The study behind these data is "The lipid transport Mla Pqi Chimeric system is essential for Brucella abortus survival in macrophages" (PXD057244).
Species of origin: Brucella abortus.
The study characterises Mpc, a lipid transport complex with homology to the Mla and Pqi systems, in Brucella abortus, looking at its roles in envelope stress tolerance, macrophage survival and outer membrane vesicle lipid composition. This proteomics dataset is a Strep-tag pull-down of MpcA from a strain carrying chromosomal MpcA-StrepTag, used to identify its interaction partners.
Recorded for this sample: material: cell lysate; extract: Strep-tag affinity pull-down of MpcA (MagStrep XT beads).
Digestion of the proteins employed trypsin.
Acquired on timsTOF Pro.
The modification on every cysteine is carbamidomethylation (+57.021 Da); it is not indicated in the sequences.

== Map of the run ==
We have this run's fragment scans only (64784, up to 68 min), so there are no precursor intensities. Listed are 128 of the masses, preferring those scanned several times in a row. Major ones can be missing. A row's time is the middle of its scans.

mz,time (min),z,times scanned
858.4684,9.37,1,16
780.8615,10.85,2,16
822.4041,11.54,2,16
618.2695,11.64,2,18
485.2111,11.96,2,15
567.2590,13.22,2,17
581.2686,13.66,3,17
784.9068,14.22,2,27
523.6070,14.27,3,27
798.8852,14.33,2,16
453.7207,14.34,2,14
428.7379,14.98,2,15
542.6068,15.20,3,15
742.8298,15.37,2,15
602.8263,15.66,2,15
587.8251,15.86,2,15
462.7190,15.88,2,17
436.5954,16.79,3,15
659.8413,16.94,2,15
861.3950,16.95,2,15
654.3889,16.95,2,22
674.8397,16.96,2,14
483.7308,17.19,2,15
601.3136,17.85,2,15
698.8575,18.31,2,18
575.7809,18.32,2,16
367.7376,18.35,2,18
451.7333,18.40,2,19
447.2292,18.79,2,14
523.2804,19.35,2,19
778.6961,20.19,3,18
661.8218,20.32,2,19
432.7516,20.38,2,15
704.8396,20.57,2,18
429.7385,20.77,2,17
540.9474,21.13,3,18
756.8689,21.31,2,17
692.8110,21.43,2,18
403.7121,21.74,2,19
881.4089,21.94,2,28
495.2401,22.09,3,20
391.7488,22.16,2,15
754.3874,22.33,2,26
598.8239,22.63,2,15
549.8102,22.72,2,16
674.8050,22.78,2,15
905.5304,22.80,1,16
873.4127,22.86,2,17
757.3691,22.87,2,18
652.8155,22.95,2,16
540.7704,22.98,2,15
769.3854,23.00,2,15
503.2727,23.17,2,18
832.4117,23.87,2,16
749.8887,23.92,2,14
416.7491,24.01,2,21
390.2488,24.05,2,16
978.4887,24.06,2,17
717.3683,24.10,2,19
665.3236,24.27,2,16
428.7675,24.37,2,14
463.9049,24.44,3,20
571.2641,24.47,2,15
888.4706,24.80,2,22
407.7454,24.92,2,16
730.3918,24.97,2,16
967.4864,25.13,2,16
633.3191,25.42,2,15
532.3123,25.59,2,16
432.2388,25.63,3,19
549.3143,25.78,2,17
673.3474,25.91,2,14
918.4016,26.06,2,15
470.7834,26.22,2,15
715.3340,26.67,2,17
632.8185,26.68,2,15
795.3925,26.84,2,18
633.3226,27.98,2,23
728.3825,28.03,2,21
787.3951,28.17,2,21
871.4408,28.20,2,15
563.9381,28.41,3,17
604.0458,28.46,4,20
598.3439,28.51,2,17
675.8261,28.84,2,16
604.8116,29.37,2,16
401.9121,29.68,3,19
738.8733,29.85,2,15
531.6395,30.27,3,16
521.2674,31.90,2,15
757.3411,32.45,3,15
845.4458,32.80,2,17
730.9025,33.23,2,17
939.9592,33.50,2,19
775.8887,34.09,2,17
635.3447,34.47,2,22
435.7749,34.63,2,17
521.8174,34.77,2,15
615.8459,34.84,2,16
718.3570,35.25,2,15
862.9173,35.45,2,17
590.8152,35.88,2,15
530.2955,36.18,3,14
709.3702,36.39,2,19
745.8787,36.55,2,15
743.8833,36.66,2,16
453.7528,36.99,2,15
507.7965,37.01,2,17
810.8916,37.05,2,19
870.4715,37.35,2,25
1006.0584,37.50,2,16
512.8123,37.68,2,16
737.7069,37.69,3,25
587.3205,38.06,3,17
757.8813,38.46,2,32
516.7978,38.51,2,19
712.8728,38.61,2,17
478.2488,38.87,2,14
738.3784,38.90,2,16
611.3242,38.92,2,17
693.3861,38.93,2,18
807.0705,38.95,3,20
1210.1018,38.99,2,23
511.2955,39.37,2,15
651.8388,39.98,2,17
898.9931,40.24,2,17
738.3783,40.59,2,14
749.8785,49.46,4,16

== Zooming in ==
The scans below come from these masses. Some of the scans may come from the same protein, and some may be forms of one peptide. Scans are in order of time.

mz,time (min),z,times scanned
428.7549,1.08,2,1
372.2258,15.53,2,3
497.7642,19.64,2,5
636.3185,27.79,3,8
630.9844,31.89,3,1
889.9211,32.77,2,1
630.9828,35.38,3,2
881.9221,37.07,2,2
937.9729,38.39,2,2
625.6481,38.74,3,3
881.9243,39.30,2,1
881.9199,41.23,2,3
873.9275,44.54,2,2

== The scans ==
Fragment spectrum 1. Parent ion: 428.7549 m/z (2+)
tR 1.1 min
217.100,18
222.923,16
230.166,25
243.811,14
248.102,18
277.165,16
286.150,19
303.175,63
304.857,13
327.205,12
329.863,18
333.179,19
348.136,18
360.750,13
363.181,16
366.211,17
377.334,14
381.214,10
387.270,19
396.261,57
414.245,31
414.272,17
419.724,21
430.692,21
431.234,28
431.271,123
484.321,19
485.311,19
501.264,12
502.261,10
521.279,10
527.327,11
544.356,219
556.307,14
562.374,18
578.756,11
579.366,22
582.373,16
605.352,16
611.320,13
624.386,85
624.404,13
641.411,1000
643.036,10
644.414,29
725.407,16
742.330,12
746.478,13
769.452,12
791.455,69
Peak identities: y6 at 641.411 | y5 at 544.356 | y4 at 431.271 | y6-17 at 624.386 | y3 at 303.175 | internal PLKG at 396.261 | y4-17 at 414.245 | y3-17 at 286.150 | b7-17^2 at 333.179 | y5-17 at 527.327
Rank 1: SQPLKGAR (near certain)
Protein: Adenosylhomocysteinase (ahcY, Q57AG3)

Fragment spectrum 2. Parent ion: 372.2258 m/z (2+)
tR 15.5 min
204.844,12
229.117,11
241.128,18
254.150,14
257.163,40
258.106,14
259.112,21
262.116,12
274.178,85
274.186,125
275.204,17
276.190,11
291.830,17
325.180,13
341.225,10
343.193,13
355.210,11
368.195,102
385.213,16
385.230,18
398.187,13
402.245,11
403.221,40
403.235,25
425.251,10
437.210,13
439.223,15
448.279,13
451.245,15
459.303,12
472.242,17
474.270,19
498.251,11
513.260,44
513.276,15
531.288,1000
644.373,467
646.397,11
Peak identities: y5 at 531.288 | y6 at 644.373 | y2 at 274.186 | y2-17 at 257.163 | y3 at 403.235 | y4 at 474.270 | y3-18 at 385.213 | y5-18 at 513.276 | internal EV at 229.117 | b4 at 341.225
Rank 1: VLGAEVR (near certain)
Protein: Adenosylhomocysteinase (ahcY, Q57AG3)

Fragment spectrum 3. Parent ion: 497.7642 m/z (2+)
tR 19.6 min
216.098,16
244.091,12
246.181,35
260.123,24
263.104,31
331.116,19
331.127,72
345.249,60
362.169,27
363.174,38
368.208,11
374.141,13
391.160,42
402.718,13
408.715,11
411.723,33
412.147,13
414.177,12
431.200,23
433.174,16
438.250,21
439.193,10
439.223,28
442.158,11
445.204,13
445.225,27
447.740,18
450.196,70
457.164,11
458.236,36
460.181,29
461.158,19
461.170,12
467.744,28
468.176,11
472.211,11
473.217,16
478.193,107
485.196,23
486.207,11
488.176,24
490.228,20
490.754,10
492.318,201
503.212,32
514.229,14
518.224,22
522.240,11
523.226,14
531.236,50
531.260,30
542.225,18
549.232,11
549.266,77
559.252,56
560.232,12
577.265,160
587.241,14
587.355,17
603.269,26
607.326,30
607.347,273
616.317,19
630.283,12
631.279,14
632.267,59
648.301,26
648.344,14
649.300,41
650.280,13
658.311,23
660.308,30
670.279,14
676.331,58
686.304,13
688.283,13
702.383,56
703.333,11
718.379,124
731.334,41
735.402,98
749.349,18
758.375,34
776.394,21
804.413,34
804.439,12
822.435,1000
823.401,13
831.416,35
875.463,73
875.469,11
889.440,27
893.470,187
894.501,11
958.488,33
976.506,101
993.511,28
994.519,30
Peak identities: y7 at 822.435 | y5 at 607.347 | y4 at 492.318 | y8 at 893.470 | y6-17 at 718.379 | internal SQDF at 478.193 | y6 at 735.402 | y8-18 at 875.463 | internal SQD at 331.127 | y3 at 345.249 | b6-18 at 632.267 | internal QDF at 391.160 | b7-18 at 731.334 | y2 at 246.181 | y7-18 at 804.413 | y7^2 at 411.723 | b5 at 503.212 | internal DF at 263.104 | prec at 994.519 | internal DFV at 362.169 | b3 at 260.123 | b5-18 at 485.196 | internal QDFV at 490.228 | b7 at 749.349 | internal SQ at 216.098 | y7-18^2 at 402.718 | b6 at 650.280 | internal QD at 244.091 | y6^2 at 368.208
Rank 1: TASQDFVVK (near certain)
Protein: Adenosylhomocysteinase (ahcY, Q57AG3)

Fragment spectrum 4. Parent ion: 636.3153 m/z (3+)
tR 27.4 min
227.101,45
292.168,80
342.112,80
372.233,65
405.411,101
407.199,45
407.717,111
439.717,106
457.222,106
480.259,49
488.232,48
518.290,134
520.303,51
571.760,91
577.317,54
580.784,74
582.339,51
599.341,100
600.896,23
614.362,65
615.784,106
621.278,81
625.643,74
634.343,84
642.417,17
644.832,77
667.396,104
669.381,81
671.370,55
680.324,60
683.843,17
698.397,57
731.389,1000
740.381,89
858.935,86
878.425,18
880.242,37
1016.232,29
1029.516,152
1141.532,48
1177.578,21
Peak identities: y7 at 731.389 | b9 at 1029.516 | y8-64^2 at 407.717 | y8^2 at 439.717 | y7-64 at 667.396 | b5 at 599.341 | y6 at 634.343 | y5 at 577.317 | y8 at 878.425
Rank 1: KELDIAETEM(+15.99)PGLM(+15.99)AAR (very likely)
Protein: Adenosylhomocysteinase (ahcY, Q57AG3)

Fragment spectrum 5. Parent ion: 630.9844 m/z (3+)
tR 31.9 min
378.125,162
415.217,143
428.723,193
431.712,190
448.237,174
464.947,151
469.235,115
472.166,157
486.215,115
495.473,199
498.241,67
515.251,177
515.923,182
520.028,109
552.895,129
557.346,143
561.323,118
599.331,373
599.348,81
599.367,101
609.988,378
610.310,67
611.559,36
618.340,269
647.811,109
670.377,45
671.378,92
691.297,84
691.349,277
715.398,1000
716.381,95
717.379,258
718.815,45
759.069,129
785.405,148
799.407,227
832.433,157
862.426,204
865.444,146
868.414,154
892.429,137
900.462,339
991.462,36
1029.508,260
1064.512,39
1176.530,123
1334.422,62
Against scan 4, this peptide measures about 15.99 Da lighter. The peaks in common include that scan's b5 and b9. Shifted by that mass, divided by the ion's charge: scan 4's y5 to 561.323, y6 to 618.340, y7 to 715.398, y8 to 862.426, y8^2 to 431.712.
Peak identities: y7 at 715.398 | b8 at 900.462 | y6 at 618.340 | b9 at 1029.508 | b7 at 799.407 | y8 at 862.426 | y8^2 at 431.712 | b9^2 at 515.251 | y4 at 448.237 | internal IAET at 415.217 | b10 at 1176.530 | y5 at 561.323 | b4-17 at 469.235 | b5 at 599.348 | b6 at 670.377 | y9 at 991.462
Rank 1: KELDIAETEM(+15.99)PGLMAAR (near certain)
Protein: Adenosylhomocysteinase (ahcY, Q57AG3)

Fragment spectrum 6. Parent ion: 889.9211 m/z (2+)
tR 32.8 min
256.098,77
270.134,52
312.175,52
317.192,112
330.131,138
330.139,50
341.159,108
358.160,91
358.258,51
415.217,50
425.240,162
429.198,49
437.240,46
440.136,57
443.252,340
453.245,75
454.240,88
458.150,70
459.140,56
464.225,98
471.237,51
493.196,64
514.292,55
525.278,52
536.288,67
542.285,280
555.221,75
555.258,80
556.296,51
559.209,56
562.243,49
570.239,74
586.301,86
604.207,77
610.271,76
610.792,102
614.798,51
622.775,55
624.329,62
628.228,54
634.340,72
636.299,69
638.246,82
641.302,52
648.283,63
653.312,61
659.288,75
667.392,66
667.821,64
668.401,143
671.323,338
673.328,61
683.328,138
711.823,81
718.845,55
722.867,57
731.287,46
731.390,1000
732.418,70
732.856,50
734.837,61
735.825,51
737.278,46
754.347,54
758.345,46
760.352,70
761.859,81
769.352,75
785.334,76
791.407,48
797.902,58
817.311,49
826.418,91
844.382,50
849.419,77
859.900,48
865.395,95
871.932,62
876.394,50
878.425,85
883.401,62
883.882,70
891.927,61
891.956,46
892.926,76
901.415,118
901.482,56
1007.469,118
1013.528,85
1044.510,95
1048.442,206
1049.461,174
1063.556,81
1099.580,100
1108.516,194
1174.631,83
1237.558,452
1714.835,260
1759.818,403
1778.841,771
Relative to scan 4, this peptide measures about 128.10 Da lighter. The peaks in common include that scan's y6, y7 and y8. Shifted by that mass: that scan's b5 to 471.237 (b4 here), b9 to 901.415 (b8 here).
Peak identities: y7 at 731.390 | prec at 1778.841 | y11 at 1237.558 | a4 at 443.252 | b6 at 671.323 | b5 at 542.285 | b9 at 1048.442 | y10 at 1108.516 | b8 at 901.415 | y9 at 1007.469 | y3 at 317.192 | y4 at 464.225 | y10-64 at 1044.510 | b3 at 358.160 | y8 at 878.425 | y11-18^2 at 610.271 | y6 at 634.340 | y14-17^2 at 760.352 | y7-64 at 667.392 | b8-18 at 883.401 | b6-18 at 653.312 | a5 at 514.292 | b4 at 471.237 | internal IAET at 415.217 | internal DIAE at 429.198
Rank 1: ELDIAETEM(+15.99)PGLM(+15.99)AAR (near certain)
Protein: Adenosylhomocysteinase (ahcY, Q57AG3)

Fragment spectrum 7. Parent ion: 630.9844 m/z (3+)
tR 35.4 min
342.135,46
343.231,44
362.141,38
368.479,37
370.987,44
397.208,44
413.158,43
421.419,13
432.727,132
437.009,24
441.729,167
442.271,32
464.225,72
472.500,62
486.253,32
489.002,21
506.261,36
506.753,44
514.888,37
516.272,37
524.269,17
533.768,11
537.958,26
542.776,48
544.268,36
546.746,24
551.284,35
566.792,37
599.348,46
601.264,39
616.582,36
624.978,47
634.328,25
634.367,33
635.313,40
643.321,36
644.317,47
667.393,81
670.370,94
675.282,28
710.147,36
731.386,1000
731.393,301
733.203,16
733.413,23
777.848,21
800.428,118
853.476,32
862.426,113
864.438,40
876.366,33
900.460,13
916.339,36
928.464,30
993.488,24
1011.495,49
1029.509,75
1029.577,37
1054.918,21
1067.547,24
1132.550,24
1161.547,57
The same precursor as scan 5, but 3 min later. A modification may sit on another residue here, which would move the fragments between the two sites. Shared peaks include that scan's b5, b6, b8, b9 and y8.
Peak identities: y7 at 731.386 | b8-18^2 at 441.729 | y8 at 862.426 | b6 at 670.370 | b9 at 1029.509 | y4 at 464.225 | b9-18 at 1011.495 | prec-18^3 at 624.978 | b5 at 599.348 | a3 at 343.231 | b9-17^2 at 506.753 | b9-18^2 at 506.261 | b4 at 486.253 | y6 at 634.328 | b8 at 900.460
Rank 1: KELDIAETEMPGLM(+15.99)AAR (near certain)
Protein: Adenosylhomocysteinase (ahcY, Q57AG3)

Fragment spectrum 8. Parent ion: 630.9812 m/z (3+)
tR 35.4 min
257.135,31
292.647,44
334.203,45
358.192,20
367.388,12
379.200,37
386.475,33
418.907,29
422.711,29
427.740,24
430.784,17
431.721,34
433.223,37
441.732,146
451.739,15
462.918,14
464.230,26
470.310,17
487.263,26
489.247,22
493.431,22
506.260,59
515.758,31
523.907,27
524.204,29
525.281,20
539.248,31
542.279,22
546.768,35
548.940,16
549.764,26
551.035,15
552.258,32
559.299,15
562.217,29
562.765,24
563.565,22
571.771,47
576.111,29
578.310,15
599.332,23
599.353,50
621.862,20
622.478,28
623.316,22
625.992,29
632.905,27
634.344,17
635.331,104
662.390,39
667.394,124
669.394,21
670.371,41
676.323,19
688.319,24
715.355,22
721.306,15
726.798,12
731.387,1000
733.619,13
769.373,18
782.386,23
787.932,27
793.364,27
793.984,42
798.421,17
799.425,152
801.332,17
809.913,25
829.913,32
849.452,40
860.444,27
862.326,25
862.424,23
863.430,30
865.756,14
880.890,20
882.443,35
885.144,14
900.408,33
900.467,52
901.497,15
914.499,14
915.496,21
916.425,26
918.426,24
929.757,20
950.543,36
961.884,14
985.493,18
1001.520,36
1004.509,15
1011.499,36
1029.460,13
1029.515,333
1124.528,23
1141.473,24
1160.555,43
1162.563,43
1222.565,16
The same precursor as scan 5, but 4 min later. A modification may sit on another residue here, which would move the fragments between the two sites. Recurring here: that scan's b6, b7, b8, b9, y8 and y8^2.
Peak identities: y7 at 731.387 | b9 at 1029.515 | b7 at 799.425 | b8-18^2 at 441.732 | y7-64 at 667.394 | b9-18^2 at 506.260 | b8 at 900.467 | b10-18^2 at 571.771 | b10 at 1160.555 | b6 at 670.371 | a9 at 1001.520 | b9-18 at 1011.499 | b8-18 at 882.443 | y10^2 at 546.768 | y8^2 at 431.721 | y4 at 464.230 | b7-17 at 782.386 | b5 at 599.332 | y8 at 862.424 | y6 at 634.344
Rank 1: KELDIAETEMPGLM(+15.99)AAR (near certain)
Protein: Adenosylhomocysteinase (ahcY, Q57AG3)

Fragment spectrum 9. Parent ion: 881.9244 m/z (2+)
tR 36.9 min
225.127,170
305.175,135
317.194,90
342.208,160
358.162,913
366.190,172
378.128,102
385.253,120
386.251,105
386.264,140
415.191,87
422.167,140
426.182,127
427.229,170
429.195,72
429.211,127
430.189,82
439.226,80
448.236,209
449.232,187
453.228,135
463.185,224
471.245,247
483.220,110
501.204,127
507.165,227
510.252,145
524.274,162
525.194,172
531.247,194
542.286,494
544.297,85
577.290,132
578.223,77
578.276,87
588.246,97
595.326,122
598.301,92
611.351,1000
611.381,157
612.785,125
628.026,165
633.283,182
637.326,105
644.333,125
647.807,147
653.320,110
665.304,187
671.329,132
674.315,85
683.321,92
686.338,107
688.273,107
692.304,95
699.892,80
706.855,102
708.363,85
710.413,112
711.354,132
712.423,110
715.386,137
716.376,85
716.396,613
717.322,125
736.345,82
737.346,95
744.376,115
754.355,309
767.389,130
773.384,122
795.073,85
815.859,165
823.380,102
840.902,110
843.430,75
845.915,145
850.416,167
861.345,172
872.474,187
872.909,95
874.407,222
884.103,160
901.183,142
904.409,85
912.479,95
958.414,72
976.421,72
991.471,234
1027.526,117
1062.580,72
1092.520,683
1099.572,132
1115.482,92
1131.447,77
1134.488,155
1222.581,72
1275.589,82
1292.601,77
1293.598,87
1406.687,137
Compared with scan 6, the neutral mass is about 15.99 Da lighter. Shared peaks include that scan's b3, b4, b5, b6 and y3. Shifted by that mass: scan 6's y4 to 448.236, y9 to 991.471, y10 to 1092.520.
Peak identities: b3 at 358.162 | y10 at 1092.520 | b5 at 542.286 | b4 at 471.245 | y9 at 991.471 | y4 at 448.236 | b2-18 at 225.127 | b5-18 at 524.274 | b6 at 671.329 | b6-18 at 653.320 | y3 at 317.194 | y12 isotope at 1293.598 | y5-17 at 544.297 | y12 at 1292.601
Rank 1: ELDIAETEM(+15.99)PGLMAAR (near certain)
Protein: Adenosylhomocysteinase (ahcY, Q57AG3)

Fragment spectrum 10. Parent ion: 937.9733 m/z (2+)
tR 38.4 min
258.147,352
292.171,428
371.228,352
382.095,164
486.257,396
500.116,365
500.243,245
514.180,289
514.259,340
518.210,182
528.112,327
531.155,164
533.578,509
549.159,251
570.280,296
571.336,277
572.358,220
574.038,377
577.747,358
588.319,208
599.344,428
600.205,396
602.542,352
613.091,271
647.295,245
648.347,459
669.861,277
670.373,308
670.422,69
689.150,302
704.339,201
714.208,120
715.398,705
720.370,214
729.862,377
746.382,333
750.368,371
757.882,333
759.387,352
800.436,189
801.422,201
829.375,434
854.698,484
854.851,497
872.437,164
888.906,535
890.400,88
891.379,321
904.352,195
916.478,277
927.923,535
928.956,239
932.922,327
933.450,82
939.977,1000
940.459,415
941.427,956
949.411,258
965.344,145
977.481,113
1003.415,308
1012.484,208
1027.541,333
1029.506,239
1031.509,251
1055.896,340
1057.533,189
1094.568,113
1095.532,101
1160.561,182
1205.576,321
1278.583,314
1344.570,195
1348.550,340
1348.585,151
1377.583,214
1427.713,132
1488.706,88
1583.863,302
Compared with scan 8, this peptide measures about 15.99 Da lighter. Shared peaks include scan 8's b5, b6, b9 and b10. Moved by the same mass: scan 8's y7 to 715.398.
Peak identities: y7 at 715.398 | b5 at 599.344 | b4 at 486.257 | b2 at 258.147 | b3 at 371.228 | y11 at 1205.576 | b6 at 670.373 | prec-18^2 at 928.956 | b9 at 1029.506 | b9-17 at 1012.484 | b10 at 1160.561 | b13 at 1427.713
Rank 1: KELDIAETEMPGLMAAR (near certain)
Protein: Adenosylhomocysteinase (ahcY, Q57AG3)

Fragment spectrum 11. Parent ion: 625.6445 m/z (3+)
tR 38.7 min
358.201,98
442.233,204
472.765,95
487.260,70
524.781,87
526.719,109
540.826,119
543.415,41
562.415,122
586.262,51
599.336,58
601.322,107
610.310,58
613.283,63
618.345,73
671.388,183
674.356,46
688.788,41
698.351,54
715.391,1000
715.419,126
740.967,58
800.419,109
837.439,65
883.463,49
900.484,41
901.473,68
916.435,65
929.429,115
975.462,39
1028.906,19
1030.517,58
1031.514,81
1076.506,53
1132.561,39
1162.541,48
Relative to scan 8, this peptide measures about 16.01 Da lighter. The peaks in common include scan 8's b5 and b8. Moved by the same mass: scan 8's y6 to 618.345, y7 to 715.391.
Peak identities: y7 at 715.391 | b8-17^2 at 442.233 | y6-17 at 601.322 | y7^2 at 358.201 | y6 at 618.345 | b5 at 599.336 | y10 at 1076.506 | b8 at 900.484 | y9 at 975.462
Rank 1: KELDIAETEMPGLMAAR (very likely)
Protein: Adenosylhomocysteinase (ahcY, Q57AG3)

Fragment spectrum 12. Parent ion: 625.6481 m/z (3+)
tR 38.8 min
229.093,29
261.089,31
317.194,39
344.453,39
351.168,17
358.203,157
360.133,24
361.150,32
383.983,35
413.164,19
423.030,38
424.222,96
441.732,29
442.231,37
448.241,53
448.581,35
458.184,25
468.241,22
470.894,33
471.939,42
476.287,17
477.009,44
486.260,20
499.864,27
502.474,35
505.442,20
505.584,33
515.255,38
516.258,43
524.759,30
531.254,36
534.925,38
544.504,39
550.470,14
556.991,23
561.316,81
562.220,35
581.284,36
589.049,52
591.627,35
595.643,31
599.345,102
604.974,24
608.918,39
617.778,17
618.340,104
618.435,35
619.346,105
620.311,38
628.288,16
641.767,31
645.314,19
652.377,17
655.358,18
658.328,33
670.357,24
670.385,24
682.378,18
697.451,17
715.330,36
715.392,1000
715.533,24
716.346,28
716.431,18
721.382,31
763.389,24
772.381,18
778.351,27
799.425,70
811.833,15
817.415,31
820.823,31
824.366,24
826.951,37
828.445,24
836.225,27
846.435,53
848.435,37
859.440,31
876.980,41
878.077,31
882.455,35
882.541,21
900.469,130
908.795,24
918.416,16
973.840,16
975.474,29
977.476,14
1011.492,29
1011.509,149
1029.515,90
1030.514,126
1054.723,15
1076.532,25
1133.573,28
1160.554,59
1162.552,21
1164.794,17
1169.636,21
Same neutral mass as scan 10, in a different charge state and at about the same time. Recurring here: scan 10's b4, b5, b6, b9, b10 and y7.
Peak identities: y7 at 715.392 | y7^2 at 358.203 | b8 at 900.469 | y6 at 618.340 | b5 at 599.345 | b9 at 1029.515 | y5 at 561.316 | b7 at 799.425 | b10 at 1160.554 | y4 at 448.241 | y8 at 846.435 | y3 at 317.194 | b9^2 at 515.255 | b11-18^2 at 620.311 | b8-17^2 at 442.231 | b8-18 at 882.455 | y9 at 975.474 | b9-18 at 1011.492 | b8-18^2 at 441.732 | y10 at 1076.532 | b6 at 670.385 | b4-18 at 468.241 | b4 at 486.260 | b6-18 at 652.377
Rank 1: KELDIAETEMPGLMAAR (near certain)
Protein: Adenosylhomocysteinase (ahcY, Q57AG3)

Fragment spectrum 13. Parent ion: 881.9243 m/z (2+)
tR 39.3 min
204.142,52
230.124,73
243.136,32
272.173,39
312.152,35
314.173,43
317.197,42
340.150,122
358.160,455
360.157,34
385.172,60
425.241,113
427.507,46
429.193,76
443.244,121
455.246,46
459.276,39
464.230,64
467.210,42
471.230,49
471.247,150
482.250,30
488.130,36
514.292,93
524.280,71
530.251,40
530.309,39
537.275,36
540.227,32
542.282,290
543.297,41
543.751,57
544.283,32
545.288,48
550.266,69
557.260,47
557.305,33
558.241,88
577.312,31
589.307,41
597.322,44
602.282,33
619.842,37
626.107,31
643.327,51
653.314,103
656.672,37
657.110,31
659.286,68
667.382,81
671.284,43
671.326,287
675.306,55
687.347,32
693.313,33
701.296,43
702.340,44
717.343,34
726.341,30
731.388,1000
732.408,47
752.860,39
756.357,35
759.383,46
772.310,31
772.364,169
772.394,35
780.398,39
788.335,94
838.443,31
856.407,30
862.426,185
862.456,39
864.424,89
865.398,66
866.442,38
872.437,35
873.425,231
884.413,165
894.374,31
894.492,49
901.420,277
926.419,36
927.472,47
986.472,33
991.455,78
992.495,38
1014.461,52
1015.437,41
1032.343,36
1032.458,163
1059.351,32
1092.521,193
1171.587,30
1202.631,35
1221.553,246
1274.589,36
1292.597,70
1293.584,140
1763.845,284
Same precursor as scan 9, but 2 min later. A modification may sit on another residue here, which would move the fragments between the two sites. Shared peaks include scan 9's b3, b4, b5, b6, y3, y9, y10 and y12.
Peak identities: y7 at 731.388 | b3 at 358.160 | b5 at 542.282 | b6 at 671.326 | b8 at 901.420 | y11 at 1221.553 | a8 at 873.425 | y10 at 1092.521 | y8 at 862.426 | b7 at 772.364 | b9 at 1032.458 | b4 at 471.247 | b3-18 at 340.150 | b6-18 at 653.314 | y9 at 991.455 | b5-18 at 524.280 | y12 at 1292.597 | y4 at 464.230 | b9-18 at 1014.461 | a6 at 643.327 | y9-64 at 927.472 | internal IAE at 314.173 | y3 at 317.197 | y12-18 at 1274.589 | y11-18^2 at 602.282 | b2 at 243.136 | y5 at 577.312
Rank 1: ELDIAETEMPGLM(+15.99)AAR (near certain)
Protein: Adenosylhomocysteinase (ahcY, Q57AG3)

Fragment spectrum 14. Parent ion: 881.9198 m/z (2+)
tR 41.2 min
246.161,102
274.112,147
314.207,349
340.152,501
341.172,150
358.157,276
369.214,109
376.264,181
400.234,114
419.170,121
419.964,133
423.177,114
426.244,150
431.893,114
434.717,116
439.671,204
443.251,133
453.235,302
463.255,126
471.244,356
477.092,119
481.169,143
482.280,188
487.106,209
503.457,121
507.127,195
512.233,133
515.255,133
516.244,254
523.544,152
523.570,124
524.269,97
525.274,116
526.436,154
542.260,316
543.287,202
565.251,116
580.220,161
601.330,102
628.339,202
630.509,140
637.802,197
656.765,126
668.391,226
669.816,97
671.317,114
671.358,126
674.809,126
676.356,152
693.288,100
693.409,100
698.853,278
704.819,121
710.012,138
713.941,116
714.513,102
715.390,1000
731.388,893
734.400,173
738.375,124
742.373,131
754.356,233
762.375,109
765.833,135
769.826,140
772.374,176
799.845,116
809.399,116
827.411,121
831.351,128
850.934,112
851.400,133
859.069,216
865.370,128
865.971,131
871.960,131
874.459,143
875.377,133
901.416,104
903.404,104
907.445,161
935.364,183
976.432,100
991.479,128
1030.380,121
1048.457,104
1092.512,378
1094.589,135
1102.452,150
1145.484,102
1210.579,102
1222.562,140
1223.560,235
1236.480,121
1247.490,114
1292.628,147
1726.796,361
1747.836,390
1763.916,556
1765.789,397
Same precursor as scan 13, but 2 min later. A modification may sit on another residue here, which would move the fragments between the two sites. Shared peaks include that scan's b3, b4, b6, b7, b8 and y10.
Peak identities: y7 at 715.390 | b3-18 at 340.152 | y10 at 1092.512 | b4 at 471.244 | b4-18 at 453.235 | b3 at 358.157 | b7-18 at 754.356 | y12-18^2 at 637.802 | b7 at 772.374 | a4 at 443.251 | y9 at 991.479 | b6 at 671.317 | b8 at 901.416 | b9 at 1048.457 | y2 at 246.161 | b10 at 1145.484 | b5-18 at 524.269
Rank 1: ELDIAETEM(+15.99)PGLMAAR (very likely); else ELDIAETEMPGLM(+15.99)AAR (long shot)
The fragments leave the site open.
Protein: Adenosylhomocysteinase (ahcY, Q57AG3)

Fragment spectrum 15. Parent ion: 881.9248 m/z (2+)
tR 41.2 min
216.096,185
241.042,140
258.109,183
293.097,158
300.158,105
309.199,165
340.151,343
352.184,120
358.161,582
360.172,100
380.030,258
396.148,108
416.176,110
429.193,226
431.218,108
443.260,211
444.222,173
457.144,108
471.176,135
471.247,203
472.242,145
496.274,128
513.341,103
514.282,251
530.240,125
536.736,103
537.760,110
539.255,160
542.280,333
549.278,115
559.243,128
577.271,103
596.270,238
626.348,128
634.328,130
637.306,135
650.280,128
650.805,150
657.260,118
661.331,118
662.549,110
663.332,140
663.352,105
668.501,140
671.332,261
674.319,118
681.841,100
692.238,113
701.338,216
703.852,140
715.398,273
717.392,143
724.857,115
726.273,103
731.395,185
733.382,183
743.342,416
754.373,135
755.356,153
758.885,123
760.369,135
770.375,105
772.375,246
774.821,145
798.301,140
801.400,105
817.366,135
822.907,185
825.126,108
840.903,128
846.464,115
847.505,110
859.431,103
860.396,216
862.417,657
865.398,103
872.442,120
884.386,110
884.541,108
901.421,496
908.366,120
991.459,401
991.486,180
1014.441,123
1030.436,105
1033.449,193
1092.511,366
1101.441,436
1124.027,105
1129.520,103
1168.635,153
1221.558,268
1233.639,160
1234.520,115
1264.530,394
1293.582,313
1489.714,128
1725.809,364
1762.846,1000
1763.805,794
The same precursor as scan 9, but 4 min later. A modification may sit on another residue here, which would move the fragments between the two sites. The peaks in common include scan 9's b3, b4, b5, b6, y9 and y10.
Peak identities: prec at 1762.846 | y8 at 862.417 | b3 at 358.161 | b8 at 901.421 | y9 at 991.459 | y10 at 1092.511 | b3-18 at 340.151 | b5 at 542.280 | y11 at 1221.558 | b6 at 671.332 | b7 at 772.375 | b4 at 471.247 | y7 at 731.395 | b7-18 at 754.373 | y6 at 634.328 | b9-18 at 1014.441 | y10-18^2 at 537.760 | internal DIA at 300.158 | b10 at 1129.520
Rank 1: ELDIAETEMPGLM(+15.99)AAR (very likely); else ELDIAETEM(+15.99)PGLMAAR (long shot)
The fragments leave the site open.
Protein: Adenosylhomocysteinase (ahcY, Q57AG3)

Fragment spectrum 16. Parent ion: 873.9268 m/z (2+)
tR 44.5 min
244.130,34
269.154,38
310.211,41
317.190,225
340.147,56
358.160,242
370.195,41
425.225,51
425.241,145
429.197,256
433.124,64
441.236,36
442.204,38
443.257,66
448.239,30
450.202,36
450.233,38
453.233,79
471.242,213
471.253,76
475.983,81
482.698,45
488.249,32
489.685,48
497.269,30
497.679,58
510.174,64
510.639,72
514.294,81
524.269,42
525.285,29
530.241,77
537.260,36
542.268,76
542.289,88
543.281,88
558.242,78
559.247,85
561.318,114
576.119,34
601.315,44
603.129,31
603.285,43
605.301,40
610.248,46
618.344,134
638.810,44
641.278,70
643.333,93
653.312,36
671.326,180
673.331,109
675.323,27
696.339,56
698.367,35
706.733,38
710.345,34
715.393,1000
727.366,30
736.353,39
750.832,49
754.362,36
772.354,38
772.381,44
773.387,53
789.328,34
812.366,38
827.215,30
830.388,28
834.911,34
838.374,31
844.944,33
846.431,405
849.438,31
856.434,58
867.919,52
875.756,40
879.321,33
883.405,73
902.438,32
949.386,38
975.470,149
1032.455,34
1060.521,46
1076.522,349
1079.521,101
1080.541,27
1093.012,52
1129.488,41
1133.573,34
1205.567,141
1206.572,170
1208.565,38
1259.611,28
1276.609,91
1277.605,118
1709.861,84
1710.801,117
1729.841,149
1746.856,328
Compared with scan 14, the neutral mass is about 15.99 Da lighter. The peaks in common include that scan's b3, b4, b6, b7 and y7. Moved by the same mass: that scan's b9 to 1032.455, b10 to 1129.488, y10 to 1076.522.
Peak identities: y7 at 715.393 | y8 at 846.431 | y10 at 1076.522 | internal DIAE at 429.197 | b3 at 358.160 | y3 at 317.190 | b4 at 471.242 | b6 at 671.326 | y11 isotope at 1206.572 | y9 at 975.470 | y11 at 1205.567 | y6 at 618.344 | y12 isotope at 1277.605 | y5 at 561.318 | a6 at 643.333 | y12 at 1276.609 | b5 at 542.289 | b4-18 at 453.233 | b8-18 at 883.405 | b3-18 at 340.147 | y6-17 at 601.315 | y12^2 at 638.810 | b7 at 772.381 | y11^2 at 603.285 | b5-18 at 524.269 | b10 at 1129.488 | b6-18 at 653.312 | b7-18 at 754.362 | y7-17 at 698.367 | b9 at 1032.455 | y9^2 at 488.249 | y4 at 448.239
Rank 1: ELDIAETEMPGLMAAR (near certain)
Protein: Adenosylhomocysteinase (ahcY, Q57AG3)

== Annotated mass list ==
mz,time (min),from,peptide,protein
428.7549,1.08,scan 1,SQPLKGAR,ahcY
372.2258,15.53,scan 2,VLGAEVR,ahcY
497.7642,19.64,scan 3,TASQDFVVK,ahcY
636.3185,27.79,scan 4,KELDIAETEM(+15.99)PGLM(+15.99)AAR,ahcY
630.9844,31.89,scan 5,KELDIAETEM(+15.99)PGLMAAR,ahcY
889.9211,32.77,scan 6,ELDIAETEM(+15.99)PGLM(+15.99)AAR,ahcY
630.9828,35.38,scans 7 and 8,KELDIAETEMPGLM(+15.99)AAR,ahcY
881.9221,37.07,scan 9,ELDIAETEM(+15.99)PGLMAAR,ahcY
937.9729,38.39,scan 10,KELDIAETEMPGLMAAR,ahcY
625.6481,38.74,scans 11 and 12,KELDIAETEMPGLMAAR,ahcY
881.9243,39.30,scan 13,ELDIAETEMPGLM(+15.99)AAR,ahcY
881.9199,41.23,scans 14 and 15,ELDIAETEM(+15.99)PGLMAAR (site uncertain),ahcY
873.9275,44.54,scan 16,ELDIAETEMPGLMAAR,ahcY

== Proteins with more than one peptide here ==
- Scans 1, 2, 3, 4, 5, 6, 7, 8, 9, 10, 11, 12, 13, 14, 15 and 16: 5 peptides of Adenosylhomocysteinase (ahcY, Q57AG3). These scans cover residues 2-10, 20-36, 42-49 and 69-75 of its 466 residues.